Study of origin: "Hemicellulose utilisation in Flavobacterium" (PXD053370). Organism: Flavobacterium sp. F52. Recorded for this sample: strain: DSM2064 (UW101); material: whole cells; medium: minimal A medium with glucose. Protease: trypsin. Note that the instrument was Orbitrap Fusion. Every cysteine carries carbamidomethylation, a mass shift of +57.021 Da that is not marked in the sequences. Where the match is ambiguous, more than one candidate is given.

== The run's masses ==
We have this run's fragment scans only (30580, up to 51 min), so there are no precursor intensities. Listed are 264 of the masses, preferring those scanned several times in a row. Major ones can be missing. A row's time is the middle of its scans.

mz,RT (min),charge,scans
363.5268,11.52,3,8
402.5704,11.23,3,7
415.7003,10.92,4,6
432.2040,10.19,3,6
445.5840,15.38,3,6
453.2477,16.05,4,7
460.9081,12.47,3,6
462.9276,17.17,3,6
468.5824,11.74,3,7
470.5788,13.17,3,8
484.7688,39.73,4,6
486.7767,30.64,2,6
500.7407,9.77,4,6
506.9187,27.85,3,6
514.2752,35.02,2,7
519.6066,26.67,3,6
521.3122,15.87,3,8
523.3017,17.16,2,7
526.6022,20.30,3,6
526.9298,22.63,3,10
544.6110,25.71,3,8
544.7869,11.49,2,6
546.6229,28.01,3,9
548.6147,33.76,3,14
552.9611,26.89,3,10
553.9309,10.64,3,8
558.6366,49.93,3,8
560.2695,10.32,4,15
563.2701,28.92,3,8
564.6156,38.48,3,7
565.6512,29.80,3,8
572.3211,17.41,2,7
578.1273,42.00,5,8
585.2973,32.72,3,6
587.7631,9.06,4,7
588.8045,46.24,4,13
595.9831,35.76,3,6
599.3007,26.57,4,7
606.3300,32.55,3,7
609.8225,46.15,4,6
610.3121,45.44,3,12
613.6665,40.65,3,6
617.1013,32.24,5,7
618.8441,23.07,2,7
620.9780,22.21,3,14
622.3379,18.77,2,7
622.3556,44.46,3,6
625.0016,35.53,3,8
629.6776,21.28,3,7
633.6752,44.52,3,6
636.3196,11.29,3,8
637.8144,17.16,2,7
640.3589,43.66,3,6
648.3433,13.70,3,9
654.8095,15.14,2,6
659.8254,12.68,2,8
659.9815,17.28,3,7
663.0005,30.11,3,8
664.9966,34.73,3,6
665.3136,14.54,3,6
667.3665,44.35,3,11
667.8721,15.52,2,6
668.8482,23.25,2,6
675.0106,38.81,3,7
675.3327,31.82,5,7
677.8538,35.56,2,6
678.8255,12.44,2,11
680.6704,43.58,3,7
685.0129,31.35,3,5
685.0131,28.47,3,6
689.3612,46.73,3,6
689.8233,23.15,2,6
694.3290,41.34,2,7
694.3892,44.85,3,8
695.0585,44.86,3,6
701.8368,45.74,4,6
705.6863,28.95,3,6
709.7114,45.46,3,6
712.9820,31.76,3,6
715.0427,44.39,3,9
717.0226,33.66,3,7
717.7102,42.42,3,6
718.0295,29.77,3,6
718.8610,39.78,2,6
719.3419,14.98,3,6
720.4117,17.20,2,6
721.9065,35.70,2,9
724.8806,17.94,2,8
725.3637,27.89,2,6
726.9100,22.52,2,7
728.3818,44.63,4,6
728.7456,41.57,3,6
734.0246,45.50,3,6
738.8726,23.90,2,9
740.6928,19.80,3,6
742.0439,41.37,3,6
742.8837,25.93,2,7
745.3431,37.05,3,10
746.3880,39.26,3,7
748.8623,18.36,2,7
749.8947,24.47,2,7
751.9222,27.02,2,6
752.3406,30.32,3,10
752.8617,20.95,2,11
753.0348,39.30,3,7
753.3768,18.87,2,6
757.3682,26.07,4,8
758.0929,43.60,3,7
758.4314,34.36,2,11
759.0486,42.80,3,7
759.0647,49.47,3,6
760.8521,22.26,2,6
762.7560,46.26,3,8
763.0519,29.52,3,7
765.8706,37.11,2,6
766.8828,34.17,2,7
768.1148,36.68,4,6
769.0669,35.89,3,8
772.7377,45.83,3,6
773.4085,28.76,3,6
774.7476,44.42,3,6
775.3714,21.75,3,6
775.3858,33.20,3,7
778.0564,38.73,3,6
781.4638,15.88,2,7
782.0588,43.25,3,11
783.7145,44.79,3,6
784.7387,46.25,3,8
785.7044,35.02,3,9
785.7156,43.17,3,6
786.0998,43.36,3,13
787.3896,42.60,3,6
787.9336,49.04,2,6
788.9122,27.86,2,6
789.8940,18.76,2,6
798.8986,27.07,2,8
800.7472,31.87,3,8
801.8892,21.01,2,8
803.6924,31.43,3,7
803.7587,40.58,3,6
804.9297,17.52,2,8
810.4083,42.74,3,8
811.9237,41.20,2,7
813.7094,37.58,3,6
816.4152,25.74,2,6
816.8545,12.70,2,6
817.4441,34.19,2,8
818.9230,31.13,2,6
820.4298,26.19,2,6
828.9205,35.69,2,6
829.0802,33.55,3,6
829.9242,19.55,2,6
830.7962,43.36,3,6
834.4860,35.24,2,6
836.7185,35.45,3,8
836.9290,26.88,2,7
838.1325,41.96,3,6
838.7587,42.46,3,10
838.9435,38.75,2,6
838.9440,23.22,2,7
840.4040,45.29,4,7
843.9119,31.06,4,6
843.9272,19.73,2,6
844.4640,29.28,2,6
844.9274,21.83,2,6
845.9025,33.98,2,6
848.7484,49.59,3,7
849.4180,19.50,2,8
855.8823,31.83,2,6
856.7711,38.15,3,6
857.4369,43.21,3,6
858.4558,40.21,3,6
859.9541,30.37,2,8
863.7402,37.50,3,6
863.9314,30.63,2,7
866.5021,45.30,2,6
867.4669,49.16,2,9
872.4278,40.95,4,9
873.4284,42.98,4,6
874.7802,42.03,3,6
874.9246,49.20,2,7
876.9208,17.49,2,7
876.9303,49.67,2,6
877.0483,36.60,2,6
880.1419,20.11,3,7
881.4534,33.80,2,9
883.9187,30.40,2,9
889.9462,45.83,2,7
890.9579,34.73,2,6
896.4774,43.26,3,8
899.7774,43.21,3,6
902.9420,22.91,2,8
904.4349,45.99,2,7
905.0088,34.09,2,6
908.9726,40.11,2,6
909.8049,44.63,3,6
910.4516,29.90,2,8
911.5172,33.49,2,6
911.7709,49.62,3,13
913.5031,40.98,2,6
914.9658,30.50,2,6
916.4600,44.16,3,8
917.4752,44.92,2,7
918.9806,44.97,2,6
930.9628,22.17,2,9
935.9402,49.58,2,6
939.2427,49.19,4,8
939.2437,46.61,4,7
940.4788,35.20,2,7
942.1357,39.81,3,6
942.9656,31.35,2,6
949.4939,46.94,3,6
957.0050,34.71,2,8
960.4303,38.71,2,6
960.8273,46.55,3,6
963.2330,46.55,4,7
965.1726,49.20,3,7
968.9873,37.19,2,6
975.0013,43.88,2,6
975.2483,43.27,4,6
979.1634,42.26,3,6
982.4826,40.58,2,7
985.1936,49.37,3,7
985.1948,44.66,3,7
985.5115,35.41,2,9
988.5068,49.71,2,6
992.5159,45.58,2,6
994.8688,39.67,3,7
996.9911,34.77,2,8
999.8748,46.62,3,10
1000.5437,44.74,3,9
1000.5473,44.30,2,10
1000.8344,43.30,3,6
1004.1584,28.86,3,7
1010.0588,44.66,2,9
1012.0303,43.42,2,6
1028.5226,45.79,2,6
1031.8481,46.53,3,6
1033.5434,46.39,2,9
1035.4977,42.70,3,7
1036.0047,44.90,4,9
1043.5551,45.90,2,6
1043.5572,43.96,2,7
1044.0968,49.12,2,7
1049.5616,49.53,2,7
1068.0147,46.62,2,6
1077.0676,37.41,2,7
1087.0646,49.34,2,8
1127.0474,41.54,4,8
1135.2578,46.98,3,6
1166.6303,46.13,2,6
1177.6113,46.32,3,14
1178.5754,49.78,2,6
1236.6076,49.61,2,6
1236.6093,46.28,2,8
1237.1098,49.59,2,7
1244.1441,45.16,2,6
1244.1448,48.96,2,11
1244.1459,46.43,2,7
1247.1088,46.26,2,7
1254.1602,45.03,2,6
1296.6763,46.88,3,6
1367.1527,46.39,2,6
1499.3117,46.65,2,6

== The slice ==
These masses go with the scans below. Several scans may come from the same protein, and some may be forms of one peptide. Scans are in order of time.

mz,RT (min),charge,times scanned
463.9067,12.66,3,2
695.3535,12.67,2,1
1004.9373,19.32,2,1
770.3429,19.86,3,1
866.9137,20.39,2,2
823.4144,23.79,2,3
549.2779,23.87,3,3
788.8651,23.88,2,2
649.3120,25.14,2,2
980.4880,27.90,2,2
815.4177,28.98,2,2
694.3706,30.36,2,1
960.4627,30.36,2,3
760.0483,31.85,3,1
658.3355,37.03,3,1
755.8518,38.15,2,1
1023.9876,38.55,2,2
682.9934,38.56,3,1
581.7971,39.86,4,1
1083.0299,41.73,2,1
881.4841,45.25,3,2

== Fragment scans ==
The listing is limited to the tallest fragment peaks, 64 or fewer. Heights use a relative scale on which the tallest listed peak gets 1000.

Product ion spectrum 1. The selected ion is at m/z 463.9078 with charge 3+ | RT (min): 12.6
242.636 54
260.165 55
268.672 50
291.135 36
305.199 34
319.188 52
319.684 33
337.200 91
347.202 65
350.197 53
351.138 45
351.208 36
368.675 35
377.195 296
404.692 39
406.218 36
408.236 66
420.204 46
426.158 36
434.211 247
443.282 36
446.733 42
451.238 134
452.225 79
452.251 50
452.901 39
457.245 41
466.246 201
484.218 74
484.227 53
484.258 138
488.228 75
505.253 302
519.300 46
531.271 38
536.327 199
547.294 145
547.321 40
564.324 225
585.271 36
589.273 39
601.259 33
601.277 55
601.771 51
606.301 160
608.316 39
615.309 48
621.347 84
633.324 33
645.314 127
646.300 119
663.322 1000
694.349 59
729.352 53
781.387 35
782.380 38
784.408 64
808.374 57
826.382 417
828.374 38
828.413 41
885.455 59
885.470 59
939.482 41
Peaks accounted for:
b3-H2O	319.188
b3	337.200
y3	377.195
y7-H2O++	404.692
b4-NH3	434.211
b4	451.238
y4-NH3	488.228
y4	505.253
a5	536.327
b5-NH3	547.294
b5	564.324
y5-NH3	589.273
y5	606.301
y6-H2O	645.314
y6-NH3	646.300
y6	663.322
b7	784.408
y7-H2O	808.374
y7	826.382
b8	885.455
Plausible peptides: {"KAHNIYGTQMAR": 0.99}

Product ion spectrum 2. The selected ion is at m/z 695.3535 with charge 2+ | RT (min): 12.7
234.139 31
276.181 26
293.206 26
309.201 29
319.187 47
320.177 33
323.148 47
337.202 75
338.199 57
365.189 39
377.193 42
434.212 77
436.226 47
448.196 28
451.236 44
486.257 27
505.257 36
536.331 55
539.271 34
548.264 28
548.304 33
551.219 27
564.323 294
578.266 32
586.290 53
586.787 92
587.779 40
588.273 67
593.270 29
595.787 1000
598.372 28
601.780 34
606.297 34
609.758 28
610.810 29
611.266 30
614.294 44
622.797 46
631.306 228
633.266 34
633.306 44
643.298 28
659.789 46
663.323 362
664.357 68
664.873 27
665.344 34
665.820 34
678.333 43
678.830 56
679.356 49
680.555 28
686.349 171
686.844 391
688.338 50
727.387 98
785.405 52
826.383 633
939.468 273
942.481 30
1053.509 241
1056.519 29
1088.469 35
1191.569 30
The same neutral mass as scan 1, in a different charge state and at about the same time. Recurring here: scan 1's b3, b4, b5, y3, y4, y5, y6 and y7.
Peaks accounted for:
a3	309.201
b3-H2O	319.187
b3	337.202
int HNI	365.189
y3	377.193
b4-NH3	434.212
int AHNI	436.226
b4	451.236
y4	505.257
a5	536.331
b5	564.323
y10-H2O++	586.787
y10++	595.787
y5	606.297
y11-NH3++	622.797
y11++	631.306
y6	663.323
precursor-H2O++	686.349
precursor-NH3++	686.844
b6	727.387
y7	826.383
y8	939.468
y9	1053.509
Plausible peptides: {"KAHNIYGTQMAR": 0.99}

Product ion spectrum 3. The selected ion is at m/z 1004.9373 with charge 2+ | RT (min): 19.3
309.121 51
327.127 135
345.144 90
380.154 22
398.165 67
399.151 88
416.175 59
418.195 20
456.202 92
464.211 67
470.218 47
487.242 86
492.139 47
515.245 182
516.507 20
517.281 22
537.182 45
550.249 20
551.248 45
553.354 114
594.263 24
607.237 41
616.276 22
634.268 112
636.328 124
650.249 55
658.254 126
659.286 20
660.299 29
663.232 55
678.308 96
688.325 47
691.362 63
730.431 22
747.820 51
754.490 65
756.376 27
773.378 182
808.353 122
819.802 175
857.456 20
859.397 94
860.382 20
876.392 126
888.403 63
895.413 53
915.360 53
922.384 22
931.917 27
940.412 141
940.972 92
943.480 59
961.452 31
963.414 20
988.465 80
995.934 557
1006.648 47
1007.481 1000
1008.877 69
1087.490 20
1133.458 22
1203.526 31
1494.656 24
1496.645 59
Peaks accounted for:
b3-H2O	327.127
b3	345.144
b4-H2O	398.165
b4-NH3	399.151
b4	416.175
b5	515.245
b6-H2O	660.299
b6	678.308
y12++	747.820
y6	773.378
y15++	876.392
y7	888.403
b8	922.384
y16-NH3++	931.917
y16++	940.412
precursor-H2O++	995.934
y9	1087.490
y12	1494.656
Plausible peptides: {"EQSAVYEDAQDGYDYKK": 0.99}

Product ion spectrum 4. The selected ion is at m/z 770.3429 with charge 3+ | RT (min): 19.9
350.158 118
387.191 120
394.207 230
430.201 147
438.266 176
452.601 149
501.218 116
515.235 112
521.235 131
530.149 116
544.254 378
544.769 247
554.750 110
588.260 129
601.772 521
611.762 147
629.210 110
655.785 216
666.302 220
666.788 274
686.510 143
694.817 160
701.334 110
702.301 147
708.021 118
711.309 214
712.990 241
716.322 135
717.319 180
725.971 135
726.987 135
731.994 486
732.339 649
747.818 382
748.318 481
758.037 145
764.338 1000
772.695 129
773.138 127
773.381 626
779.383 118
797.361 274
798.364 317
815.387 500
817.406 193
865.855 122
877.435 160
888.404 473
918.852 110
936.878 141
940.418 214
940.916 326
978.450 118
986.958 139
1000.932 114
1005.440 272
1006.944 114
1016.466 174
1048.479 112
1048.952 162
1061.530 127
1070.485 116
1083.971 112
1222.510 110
Against scan 3, this peptide measures about 300.15 Da heavier. The peaks in common include that scan's y6, y7, y12++ and y16++. Shifted by that mass: scan 3's b4 to 716.322 (b7 here), b5 to 815.387 (b8 here), b6 to 978.450 (b9 here), b8 to 1222.510 (b11 here).
Peaks accounted for:
y6++	387.191
b4	430.201
y3	438.266
y9++	544.254
y10++	601.772
b11++	611.762
y11++	666.302
b13-H2O++	702.301
b13++	711.309
y18+++	712.990
b7	716.322
y12++	747.818
y12++ 13C	748.318
precursor-H2O+++	764.338
y6	773.381
y13++	797.361
b8-NH3	798.364
b8	815.387
y7	888.404
y16++	940.418
y16++ 13C	940.916
b9	978.450
y8	1016.466
y9-NH3	1070.485
b11	1222.510
Plausible peptides: {"N[Deamidated]GKEQSAVYEDAQDGYDYKK": 0.90}

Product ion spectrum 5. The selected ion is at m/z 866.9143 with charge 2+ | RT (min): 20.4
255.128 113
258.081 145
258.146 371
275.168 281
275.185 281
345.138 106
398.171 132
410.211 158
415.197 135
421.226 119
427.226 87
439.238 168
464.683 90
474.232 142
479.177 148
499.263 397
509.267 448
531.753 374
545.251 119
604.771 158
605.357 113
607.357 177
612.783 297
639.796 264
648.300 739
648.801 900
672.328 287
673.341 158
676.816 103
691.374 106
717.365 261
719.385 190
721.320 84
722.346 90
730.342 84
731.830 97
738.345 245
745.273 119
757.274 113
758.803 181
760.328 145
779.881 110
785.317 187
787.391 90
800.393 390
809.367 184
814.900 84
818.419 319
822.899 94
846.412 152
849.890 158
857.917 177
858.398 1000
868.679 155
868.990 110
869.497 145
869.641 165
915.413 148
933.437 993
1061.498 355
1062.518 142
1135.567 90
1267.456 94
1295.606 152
Peaks accounted for:
y2-NH3	258.146
y2	275.168
int TDQ	345.138
int YAY	398.171
b4	499.263
y4	509.267
b10++	612.783
b11-NH3++	639.796
b11++	648.300
b11++ 13C	648.801
y5	672.328
b6	717.365
b12-NH3++	721.320
y12-H2O++	730.342
y6	800.393
b7	818.419
precursor-H2O++	857.917
precursor-NH3++	858.398
y7	915.413
b8	933.437
b9	1061.498
b11	1295.606
Plausible peptides: {"RVENFATDQYAYQK": 0.99}

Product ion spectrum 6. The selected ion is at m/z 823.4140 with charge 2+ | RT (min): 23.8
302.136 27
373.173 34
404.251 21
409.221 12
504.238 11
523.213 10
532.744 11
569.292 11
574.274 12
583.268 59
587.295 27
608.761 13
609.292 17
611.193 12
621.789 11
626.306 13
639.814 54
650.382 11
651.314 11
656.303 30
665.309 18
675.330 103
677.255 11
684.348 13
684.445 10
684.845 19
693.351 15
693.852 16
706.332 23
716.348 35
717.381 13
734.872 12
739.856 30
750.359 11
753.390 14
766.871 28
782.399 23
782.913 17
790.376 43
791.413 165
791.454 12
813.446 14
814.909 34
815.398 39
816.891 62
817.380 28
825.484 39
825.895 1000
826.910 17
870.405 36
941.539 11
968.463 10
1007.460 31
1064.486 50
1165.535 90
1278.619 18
Peaks accounted for:
y4	404.251
b11++	621.789
y6	650.382
b12-H2O++	656.303
b12++	665.309
y13-CH4SO++	684.348
y13-CH4SO++ 13C	684.845
b13-NH3++	706.332
y13++	716.348
y14-CH4SO++	734.872
b14++	750.359
y14++	766.871
precursor-CH4SO++	791.413
y7	813.446
y8	941.539
Plausible peptides: {"LTM[Oxidation]GDGNKYFVSVAK": 0.90}

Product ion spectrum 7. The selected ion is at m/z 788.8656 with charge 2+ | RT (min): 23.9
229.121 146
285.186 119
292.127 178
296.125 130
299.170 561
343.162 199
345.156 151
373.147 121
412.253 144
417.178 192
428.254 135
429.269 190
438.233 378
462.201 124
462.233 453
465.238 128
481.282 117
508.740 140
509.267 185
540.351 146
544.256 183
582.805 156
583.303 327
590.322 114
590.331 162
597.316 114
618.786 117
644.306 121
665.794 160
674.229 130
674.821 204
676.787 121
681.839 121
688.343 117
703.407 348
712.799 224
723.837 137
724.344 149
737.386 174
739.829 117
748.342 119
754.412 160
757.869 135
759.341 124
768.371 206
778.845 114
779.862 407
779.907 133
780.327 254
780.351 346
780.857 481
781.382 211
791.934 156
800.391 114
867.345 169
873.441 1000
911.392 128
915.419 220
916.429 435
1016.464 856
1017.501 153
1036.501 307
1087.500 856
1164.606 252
Against scan 5, this peptide measures about 156.10 Da lighter. Recurring here: that scan's y4, y6 and y7. Moved by the same mass: that scan's b4 to 343.162 (b3 here).
Peaks accounted for:
b2	229.121
b3	343.162
y3	438.233
y8++	508.740
y4	509.267
y9++	544.256
b6-H2O	644.306
y11-H2O++	665.794
y11++	674.821
b7-H2O	759.341
precursor-H2O++	779.862
precursor-NH3++	780.351
precursor-NH3++ 13C	780.857
y6	800.391
y7	915.419
y8	1016.464
y9	1087.500
Plausible peptides: {"VENFATDQYAYQK": 0.99}

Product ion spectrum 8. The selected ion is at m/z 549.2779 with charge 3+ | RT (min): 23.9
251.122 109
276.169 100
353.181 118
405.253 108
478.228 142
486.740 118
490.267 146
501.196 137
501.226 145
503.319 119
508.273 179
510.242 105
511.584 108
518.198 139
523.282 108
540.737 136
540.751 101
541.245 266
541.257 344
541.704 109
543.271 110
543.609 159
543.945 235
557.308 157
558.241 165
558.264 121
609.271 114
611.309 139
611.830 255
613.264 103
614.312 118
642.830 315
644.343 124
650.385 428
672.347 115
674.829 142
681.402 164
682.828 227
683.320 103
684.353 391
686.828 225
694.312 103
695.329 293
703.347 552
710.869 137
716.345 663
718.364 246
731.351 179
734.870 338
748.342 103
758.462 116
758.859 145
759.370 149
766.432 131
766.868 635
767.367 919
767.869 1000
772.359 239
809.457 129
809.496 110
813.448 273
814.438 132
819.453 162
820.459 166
Same neutral mass as scan 6, at another charge and at about the same time. Shared peaks include scan 6's y6, y7, y13++ and y14++.
Peaks accounted for:
y5	503.319
y14+++	511.584
precursor-H2O+++	543.271
precursor-NH3+++	543.609
precursor-NH3+++ 13C	543.945
y11++	614.312
y12++	642.830
y6	650.385
y13-CH4SO++	684.353
y13++	716.345
y14-CH4SO++	734.870
y14++	766.868
y14++ 13C	767.367
y14++ 13C2	767.869
y7	813.448
Plausible peptides: {"LTM[Oxidation]GDGNKYFVSVAK": 0.99}

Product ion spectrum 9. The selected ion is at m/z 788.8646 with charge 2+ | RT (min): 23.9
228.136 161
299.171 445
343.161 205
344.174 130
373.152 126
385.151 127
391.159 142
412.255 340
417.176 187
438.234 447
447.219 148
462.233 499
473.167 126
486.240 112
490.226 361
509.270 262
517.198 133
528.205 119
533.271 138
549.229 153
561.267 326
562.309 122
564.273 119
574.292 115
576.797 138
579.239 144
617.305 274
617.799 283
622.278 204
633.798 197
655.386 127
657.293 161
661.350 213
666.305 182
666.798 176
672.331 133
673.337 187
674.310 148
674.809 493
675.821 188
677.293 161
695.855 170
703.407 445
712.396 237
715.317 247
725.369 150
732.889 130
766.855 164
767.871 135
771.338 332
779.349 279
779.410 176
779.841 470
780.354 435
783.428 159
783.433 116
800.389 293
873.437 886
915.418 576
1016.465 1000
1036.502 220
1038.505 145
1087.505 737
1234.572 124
Same precursor as scan 7 and at about the same time. Shared peaks include that scan's b3, y3, y4, y6, y7, y8, y9 and y11++.
Peaks accounted for:
b3	343.161
int ENF-H2O	373.152
int ENF	391.159
y3	438.234
a4	462.233
b4	490.226
y4	509.270
a5	533.271
b5	561.267
y11-NH3++	666.305
y5	672.331
y11++	674.809
precursor-NH3++	780.354
y6	800.389
y7	915.418
y8	1016.465
y9	1087.505
y10	1234.572
Plausible peptides: {"VENFATDQYAYQK": 0.99}

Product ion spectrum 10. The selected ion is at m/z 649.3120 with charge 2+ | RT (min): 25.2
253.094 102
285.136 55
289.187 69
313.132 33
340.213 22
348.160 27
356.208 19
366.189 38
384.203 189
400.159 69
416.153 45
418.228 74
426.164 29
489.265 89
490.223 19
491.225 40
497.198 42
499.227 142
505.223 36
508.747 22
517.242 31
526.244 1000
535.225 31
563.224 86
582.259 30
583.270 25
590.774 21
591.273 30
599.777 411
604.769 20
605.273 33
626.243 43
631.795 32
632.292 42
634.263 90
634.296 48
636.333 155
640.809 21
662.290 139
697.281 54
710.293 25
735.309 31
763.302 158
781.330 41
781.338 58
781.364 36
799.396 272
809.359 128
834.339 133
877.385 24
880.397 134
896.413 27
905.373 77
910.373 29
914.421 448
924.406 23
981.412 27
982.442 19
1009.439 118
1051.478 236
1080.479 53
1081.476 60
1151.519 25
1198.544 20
Peaks accounted for:
int HD	253.094
int FH	285.136
y3	289.187
a3	356.208
b3-H2O	366.189
b3	384.203
int FHD	400.159
int HDY	416.153
y4	418.228
int DYF	426.164
y5	489.265
int DYFA	497.198
b4	499.227
b8++	505.223
y9-H2O++	517.242
y9++	526.244
int FHDY	563.224
y10-H2O++	590.774
y10-H2O++ 13C	591.273
y10++	599.777
a5	634.296
y6	636.333
b5	662.290
a6	781.364
y7	799.396
b6	809.359
b7	880.397
y8-H2O	896.413
y8	914.421
b8	1009.439
y9	1051.478
b9	1080.479
b9 13C	1081.476
b10	1151.519
y10	1198.544
Plausible peptides: {"VFHDYFAEAAK": 0.99}

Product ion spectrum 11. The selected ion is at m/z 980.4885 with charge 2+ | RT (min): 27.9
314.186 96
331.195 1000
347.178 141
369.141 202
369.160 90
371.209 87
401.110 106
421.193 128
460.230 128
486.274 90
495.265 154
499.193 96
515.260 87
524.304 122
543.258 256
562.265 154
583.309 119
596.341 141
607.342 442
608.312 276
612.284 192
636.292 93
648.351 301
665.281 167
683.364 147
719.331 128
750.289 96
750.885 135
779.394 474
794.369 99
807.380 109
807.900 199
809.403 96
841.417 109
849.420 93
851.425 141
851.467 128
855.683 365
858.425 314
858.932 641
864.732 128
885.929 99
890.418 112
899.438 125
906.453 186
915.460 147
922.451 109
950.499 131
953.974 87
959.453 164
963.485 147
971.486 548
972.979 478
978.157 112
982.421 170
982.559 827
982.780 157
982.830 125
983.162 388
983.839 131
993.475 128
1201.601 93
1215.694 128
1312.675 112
Peaks accounted for:
y3	331.195
b4	460.230
b5-H2O	543.258
y5	607.342
y13++	750.885
y7	779.394
y14++	807.900
y15-H2O++	849.420
y15++	858.425
y15++ 13C	858.932
b8	890.418
y16-NH3++	906.453
precursor-H2O++	971.486
y11	1312.675
Plausible peptides: {"MITNTSLEYKGDLYPSK": 0.99}

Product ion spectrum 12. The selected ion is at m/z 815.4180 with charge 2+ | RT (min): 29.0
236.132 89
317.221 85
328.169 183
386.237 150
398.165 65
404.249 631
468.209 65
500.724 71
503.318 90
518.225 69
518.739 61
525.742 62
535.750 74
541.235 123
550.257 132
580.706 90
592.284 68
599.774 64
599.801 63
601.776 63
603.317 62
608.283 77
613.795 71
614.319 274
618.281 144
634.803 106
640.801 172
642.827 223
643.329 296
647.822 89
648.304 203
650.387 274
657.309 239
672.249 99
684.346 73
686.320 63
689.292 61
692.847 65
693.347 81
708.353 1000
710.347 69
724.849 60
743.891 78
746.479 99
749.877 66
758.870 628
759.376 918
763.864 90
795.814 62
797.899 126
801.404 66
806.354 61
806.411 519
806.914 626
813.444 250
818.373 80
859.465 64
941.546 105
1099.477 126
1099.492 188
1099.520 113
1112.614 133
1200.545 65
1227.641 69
Against scan 8, this peptide measures about 15.99 Da lighter. The peaks in common include scan 8's y5, y6, y7, y11++ and y12++. Shifted by that mass, divided by the ion's charge: scan 8's y13++ to 708.353, y14++ to 758.870.
Peaks accounted for:
y3	317.221
b3-H2O	328.169
y4-H2O	386.237
y4	404.249
y5	503.318
b5	518.225
b11++	613.795
y11++	614.319
y12++	642.827
y12++ 13C	643.329
b12-H2O++	648.304
y6	650.387
b12++	657.309
b7	689.292
y13++	708.353
y14-H2O++	749.877
y14++	758.870
y14++ 13C	759.376
precursor-H2O++	806.411
precursor-NH3++	806.914
y7	813.444
y8	941.546
y10	1112.614
y11	1227.641
Plausible peptides: {"LTMGDGNKYFVSVAK": 0.99}

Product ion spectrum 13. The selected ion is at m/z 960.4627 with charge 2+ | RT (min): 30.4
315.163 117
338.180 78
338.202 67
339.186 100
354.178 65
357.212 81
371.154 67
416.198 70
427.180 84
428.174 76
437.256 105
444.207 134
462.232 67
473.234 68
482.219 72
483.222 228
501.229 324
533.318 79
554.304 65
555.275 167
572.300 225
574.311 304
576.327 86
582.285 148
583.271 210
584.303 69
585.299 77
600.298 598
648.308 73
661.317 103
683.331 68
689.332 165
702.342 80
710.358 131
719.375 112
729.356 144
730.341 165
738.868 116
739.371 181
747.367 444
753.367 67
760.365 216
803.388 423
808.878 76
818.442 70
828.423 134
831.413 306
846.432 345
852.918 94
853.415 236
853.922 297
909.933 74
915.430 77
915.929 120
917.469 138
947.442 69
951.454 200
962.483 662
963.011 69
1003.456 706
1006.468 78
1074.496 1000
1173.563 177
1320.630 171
Peaks accounted for:
b3	315.163
y2	338.180
b4-NH3	427.180
y3	437.256
b4	444.207
a5	473.234
b5-H2O	483.222
b5	501.229
a6	572.300
y4	574.311
b6-H2O	582.285
b6-NH3	583.271
b6	600.298
y5	689.332
y13++	710.358
a7	719.375
b7-H2O	729.356
b7-NH3	730.341
y14++	738.868
y14++ 13C	739.371
b7	747.367
y6	760.365
y15++	803.388
a8	818.442
b8-H2O	828.423
y7	831.413
b8	846.432
y16++	852.918
y17++	909.933
b9	917.469
precursor-H2O++	951.454
y9	1003.456
y10	1074.496
y11	1173.563
y12	1320.630
Plausible peptides: {"TNVEGVFVAGDAADHVYR": 0.99}

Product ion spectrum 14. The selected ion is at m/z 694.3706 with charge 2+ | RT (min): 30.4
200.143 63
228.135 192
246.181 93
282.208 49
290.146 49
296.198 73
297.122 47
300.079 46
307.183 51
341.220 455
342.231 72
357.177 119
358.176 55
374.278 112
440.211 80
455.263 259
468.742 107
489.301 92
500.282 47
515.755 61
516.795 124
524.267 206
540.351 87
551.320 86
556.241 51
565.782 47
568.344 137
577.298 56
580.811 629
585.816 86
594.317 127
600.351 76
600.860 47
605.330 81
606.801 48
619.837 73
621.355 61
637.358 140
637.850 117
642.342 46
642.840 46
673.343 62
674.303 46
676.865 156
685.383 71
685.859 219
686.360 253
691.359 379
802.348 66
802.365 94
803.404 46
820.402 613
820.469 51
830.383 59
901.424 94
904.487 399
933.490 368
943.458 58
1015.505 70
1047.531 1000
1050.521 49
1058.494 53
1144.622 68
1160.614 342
Peaks accounted for:
a2	200.143
b2	228.135
y2	246.181
b3	341.220
int NIE	357.177
y3	374.278
b4	455.263
y4	489.301
y9-NH3++	515.755
y9++	524.267
a5	540.351
b5-NH3	551.320
b5	568.344
y10++	580.811
y11++	637.358
y6-H2O	673.343
precursor-NH3++	685.859
precursor-NH3++ 13C	686.360
y6	691.359
y7	820.402
y8	933.490
y9	1047.531
y10	1160.614
Plausible peptides: {"NLINIESDDKVK": 0.99}

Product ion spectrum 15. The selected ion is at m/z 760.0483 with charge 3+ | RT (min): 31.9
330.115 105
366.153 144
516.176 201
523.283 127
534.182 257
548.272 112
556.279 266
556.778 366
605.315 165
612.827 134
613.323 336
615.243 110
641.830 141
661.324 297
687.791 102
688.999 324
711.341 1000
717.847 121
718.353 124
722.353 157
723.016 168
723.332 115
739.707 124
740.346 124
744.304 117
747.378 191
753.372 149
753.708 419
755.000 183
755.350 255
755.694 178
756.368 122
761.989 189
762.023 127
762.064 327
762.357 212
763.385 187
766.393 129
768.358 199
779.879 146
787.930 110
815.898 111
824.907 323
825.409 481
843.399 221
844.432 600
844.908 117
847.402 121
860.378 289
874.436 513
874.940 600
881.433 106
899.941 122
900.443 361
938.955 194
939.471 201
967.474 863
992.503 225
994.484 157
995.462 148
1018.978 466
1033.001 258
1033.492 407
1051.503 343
Peaks accounted for:
y11++	641.830
b11++	717.847
b11++ 13C	718.353
y18+++	722.353
y7	747.378
b14-H2O++	843.399
y8	844.432
y17++	1018.978
Plausible peptides: {"LKDNNYTFYFKPGDVVTEK": 0.60}

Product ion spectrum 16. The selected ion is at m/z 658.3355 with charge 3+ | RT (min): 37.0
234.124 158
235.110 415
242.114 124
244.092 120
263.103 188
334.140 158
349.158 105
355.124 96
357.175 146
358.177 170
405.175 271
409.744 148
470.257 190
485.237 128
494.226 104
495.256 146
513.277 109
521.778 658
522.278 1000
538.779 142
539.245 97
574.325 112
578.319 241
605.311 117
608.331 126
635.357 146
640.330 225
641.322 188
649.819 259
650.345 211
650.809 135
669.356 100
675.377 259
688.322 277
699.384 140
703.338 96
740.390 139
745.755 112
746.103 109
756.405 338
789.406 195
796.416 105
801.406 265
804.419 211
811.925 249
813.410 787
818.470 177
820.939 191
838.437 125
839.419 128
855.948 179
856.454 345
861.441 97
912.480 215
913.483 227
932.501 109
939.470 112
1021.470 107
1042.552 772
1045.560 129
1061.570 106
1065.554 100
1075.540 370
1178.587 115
Peaks accounted for:
a2	235.110
b2	263.103
b3	334.140
int NEL	357.175
int NELL	470.257
int QNEL	485.237
y9++	521.778
y10++	578.319
y12++	699.384
y13++	756.405
y6	789.406
y14-NH3++	811.925
y15++	855.948
y15++ 13C	856.454
y9	1042.552
Plausible peptides: {"DFAQNELLPGVIERDEK": 0.90}
Another precursor seems to contribute: KSTAGGGEIIENPILSNFK (3+, m/z 659.02): y4 495.256, b8 688.322, b9 801.406, y7 818.470

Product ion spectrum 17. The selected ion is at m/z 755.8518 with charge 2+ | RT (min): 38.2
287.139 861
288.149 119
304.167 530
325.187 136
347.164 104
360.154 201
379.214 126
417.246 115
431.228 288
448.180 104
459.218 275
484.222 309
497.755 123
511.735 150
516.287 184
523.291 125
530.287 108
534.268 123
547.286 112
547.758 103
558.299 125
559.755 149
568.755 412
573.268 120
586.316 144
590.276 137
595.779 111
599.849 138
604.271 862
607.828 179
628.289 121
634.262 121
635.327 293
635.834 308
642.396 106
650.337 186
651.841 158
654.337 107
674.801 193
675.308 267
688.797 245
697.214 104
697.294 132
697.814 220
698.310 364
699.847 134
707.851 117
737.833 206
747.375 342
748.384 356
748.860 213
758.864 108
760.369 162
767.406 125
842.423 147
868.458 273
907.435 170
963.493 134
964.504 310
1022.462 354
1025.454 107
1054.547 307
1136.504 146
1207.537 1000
Peaks accounted for:
y2	304.167
int FDNA	448.180
b10++	511.735
b11-H2O++	559.755
b11++	568.755
y5	604.271
b13-NH3++	688.797
b8	760.369
b9	907.435
b10	1022.462
b11	1136.504
b12	1207.537
Plausible peptides: {"KISMGGGEFDNAWV": 0.90}

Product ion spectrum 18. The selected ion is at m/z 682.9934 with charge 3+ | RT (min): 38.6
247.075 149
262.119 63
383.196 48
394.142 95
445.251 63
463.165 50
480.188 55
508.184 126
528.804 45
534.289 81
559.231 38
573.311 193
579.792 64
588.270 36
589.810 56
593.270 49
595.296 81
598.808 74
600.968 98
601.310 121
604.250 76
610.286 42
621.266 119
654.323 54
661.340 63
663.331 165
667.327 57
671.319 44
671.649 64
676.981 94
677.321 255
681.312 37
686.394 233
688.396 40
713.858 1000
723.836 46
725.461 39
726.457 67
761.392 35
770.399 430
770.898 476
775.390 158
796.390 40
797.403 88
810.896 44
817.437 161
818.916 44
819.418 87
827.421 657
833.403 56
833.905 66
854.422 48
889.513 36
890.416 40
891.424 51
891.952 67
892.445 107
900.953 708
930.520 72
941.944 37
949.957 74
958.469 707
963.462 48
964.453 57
Peaks accounted for:
b2	247.075
int FN	262.119
b3	394.142
y4	445.251
a4	480.188
b4	508.184
y9++	534.289
b9++	559.231
y5	573.311
y10-H2O++	589.810
a5	593.270
y10++	598.808
y15+++	600.968
b5-NH3	604.250
b5	621.266
y11-H2O++	654.323
y11++	663.331
precursor-H2O+++	676.981
precursor-NH3+++	677.321
y6	686.394
y12++	713.858
y13-H2O++	761.392
y13++	770.399
y13++ 13C	770.898
y7	817.437
y14-NH3++	818.916
y14++	827.421
y15-H2O++	891.952
y15-NH3++	892.445
y15++	900.953
y8	930.520
y16-NH3++	949.957
y16++	958.469
Plausible peptides: {"MDFNLTEEHLMIQQAAR": 0.99}

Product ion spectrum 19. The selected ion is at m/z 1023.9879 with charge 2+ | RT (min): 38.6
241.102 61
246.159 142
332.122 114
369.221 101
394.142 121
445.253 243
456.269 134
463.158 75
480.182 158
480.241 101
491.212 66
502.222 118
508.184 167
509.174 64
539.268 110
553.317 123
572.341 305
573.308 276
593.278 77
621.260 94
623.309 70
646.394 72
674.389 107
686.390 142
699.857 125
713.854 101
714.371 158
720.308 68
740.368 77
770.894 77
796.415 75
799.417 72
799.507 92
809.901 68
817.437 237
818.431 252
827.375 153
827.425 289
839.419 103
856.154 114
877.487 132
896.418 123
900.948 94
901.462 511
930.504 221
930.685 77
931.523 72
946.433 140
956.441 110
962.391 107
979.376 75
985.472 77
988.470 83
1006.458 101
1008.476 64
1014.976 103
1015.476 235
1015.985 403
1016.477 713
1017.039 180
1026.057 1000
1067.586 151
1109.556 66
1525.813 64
The same neutral mass as scan 18, at another charge and at about the same time. Recurring here: scan 18's y4, y5, y6, y7, y8, y12++, y14++ and y15++.
Peaks accounted for:
y2	246.159
b3	394.142
y4	445.253
b4	508.184
y5	573.308
b5	621.260
y6	686.390
y12++	713.854
y7	817.437
y14-H2O++	818.431
y14++	827.425
y15++	900.948
y8	930.504
b8-H2O	962.391
precursor-H2O++	1014.976
precursor-NH3++	1015.476
precursor-NH3++ 13C	1015.985
y9	1067.586
Plausible peptides: {"MDFNLTEEHLMIQQAAR": 0.99}

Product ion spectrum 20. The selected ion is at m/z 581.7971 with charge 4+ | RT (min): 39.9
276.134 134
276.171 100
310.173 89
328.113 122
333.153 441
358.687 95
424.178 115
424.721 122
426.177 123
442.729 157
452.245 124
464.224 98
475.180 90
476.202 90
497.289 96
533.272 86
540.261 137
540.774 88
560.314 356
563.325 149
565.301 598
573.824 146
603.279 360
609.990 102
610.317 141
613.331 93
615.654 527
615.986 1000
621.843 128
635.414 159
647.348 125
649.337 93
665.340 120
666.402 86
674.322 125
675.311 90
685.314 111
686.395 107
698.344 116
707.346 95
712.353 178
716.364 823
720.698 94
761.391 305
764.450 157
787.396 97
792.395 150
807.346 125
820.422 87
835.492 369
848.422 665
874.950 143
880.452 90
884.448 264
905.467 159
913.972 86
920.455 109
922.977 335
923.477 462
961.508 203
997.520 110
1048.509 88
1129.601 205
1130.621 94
Peaks accounted for:
b2	276.134
y2	310.173
int PDD	328.113
b3	333.153
int FPDD	475.180
y4	560.314
y10++	565.301
int PDDFK	603.279
y11-NH3++	613.331
y16+++	615.654
y16+++ 13C	615.986
y11++	621.843
y5	647.348
y6	761.391
y7	848.422
y16-H2O++	913.972
y16++	922.977
y16++ 13C	923.477
y8	961.508
y10	1129.601
Plausible peptides: {"FQGFPDDFKLPAISNSHLYK": 0.99}

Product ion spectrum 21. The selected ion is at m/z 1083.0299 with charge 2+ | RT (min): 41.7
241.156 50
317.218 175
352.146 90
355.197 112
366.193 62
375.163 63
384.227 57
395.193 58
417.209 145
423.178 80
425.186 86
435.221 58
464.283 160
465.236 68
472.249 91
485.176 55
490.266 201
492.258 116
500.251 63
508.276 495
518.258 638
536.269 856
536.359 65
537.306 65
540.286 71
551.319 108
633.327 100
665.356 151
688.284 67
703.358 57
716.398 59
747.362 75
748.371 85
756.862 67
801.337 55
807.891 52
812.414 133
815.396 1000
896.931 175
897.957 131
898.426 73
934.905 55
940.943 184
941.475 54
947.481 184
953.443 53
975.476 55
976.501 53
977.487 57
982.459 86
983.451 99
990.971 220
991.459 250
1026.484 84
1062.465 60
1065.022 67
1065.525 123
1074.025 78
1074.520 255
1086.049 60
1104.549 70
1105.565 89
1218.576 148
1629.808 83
Peaks accounted for:
y3	317.218
b4-H2O	355.197
int YPN	375.163
y4	464.283
a5	508.276
b5-H2O	518.258
b5	536.269
y5	551.319
b6	633.327
y6	665.356
b7	747.362
y7	812.414
y14++	815.396
y15++	896.931
b9	947.481
y8	975.476
y17-NH3++	982.459
y17++	990.971
y18++	1026.484
precursor-H2O++	1074.025
precursor-NH3++	1074.520
y9	1104.549
y10	1218.576
y14	1629.808
Plausible peptides: {"IATSYPNTVNEYFNSFGLK": 0.99}

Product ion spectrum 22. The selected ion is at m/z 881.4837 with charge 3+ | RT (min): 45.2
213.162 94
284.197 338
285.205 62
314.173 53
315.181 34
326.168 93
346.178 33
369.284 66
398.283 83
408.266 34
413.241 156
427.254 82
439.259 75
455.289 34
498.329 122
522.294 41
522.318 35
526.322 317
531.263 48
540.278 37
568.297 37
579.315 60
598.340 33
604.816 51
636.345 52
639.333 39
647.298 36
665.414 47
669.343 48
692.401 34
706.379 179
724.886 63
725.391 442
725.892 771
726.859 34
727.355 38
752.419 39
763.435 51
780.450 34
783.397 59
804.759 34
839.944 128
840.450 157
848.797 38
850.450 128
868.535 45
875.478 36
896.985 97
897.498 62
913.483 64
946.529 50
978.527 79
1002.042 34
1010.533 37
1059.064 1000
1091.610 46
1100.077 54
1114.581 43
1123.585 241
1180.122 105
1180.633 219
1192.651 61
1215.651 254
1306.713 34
Peaks accounted for:
b2	213.162
b3	284.197
y2-H2O	285.205
int ALE	314.173
int PEV	326.168
int LALE	427.254
int EVIL	455.289
a5	498.329
b5	526.322
y10++	604.816
y5	636.345
y11++	669.343
y12++	726.859
y12++ 13C	727.355
b7	752.419
y13++	783.397
y14++	839.944
y14++ 13C	840.450
precursor-H2O+++	875.478
y17-NH3++	1002.042
y17++	1010.533
y18++	1059.064
y19-H2O++	1114.581
y19++	1123.585
y20++	1180.122
y20++ 13C	1180.633
y21++	1215.651
Plausible peptides: {"VLALEPEVILLDEPFSQIDAFRK": 0.99}

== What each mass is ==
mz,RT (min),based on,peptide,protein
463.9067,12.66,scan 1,KAHNIYGTQMAR,Alpha-glucosidase (A0A444VZ18)
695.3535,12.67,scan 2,KAHNIYGTQMAR,Alpha-glucosidase (A0A444VZ18)
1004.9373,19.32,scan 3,EQSAVYEDAQDGYDYKK,Alpha-glucosidase (A0A444VZ18)
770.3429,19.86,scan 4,N[Deamidated]GKEQSAVYEDAQDGYDYKK,Alpha-glucosidase (A0A444VZ18)
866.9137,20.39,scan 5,RVENFATDQYAYQK,Alpha-glucosidase (A0A444VZ18)
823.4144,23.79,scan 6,LTM[Oxidation]GDGNKYFVSVAK,Uncharacterized protein (A0A444W4F6)
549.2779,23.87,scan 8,LTM[Oxidation]GDGNKYFVSVAK,Uncharacterized protein (A0A444W4F6)
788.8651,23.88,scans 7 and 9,VENFATDQYAYQK,Alpha-glucosidase (A0A444VZ18)
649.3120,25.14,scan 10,VFHDYFAEAAK,-
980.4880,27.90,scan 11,MITNTSLEYKGDLYPSK,Alpha-glucosidase (A0A444VZ18)
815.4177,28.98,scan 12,LTMGDGNKYFVSVAK,Uncharacterized protein (A0A444W4F6)
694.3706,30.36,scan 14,NLINIESDDKVK,-
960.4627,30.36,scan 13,TNVEGVFVAGDAADHVYR,trxB
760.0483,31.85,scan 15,LKDNNYTFYFKPGDVVTEK (uncertain),-
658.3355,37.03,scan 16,DFAQNELLPGVIERDEK,Acyl-CoA dehydrogenase (A0ABY0LZF6)
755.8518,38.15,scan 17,KISMGGGEFDNAWV,-
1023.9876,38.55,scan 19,MDFNLTEEHLMIQQAAR,Acyl-CoA dehydrogenase (A0ABY0LZF6)
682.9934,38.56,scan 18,MDFNLTEEHLMIQQAAR,Acyl-CoA dehydrogenase (A0ABY0LZF6)
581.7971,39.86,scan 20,FQGFPDDFKLPAISNSHLYK,-
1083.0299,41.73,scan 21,IATSYPNTVNEYFNSFGLK,-
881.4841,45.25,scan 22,VLALEPEVILLDEPFSQIDAFRK,fbpC2

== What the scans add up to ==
- Scans 1, 2, 3, 4, 5, 7, 9 and 11: 6 peptides of Alpha-glucosidase (NU08_2370, A0A444VZ18, Flavobacterium anhuiense). These scans cover residues 1-17, 162-175, 436-447 and 698-717 of its 799 residues.
- Scans 16, 18 and 19: 2 peptides of Acyl-CoA dehydrogenase (SAMN02927916_3523, A0ABY0LZF6, Flavobacterium anhuiense). These scans cover residues 1-34 of its 380 residues.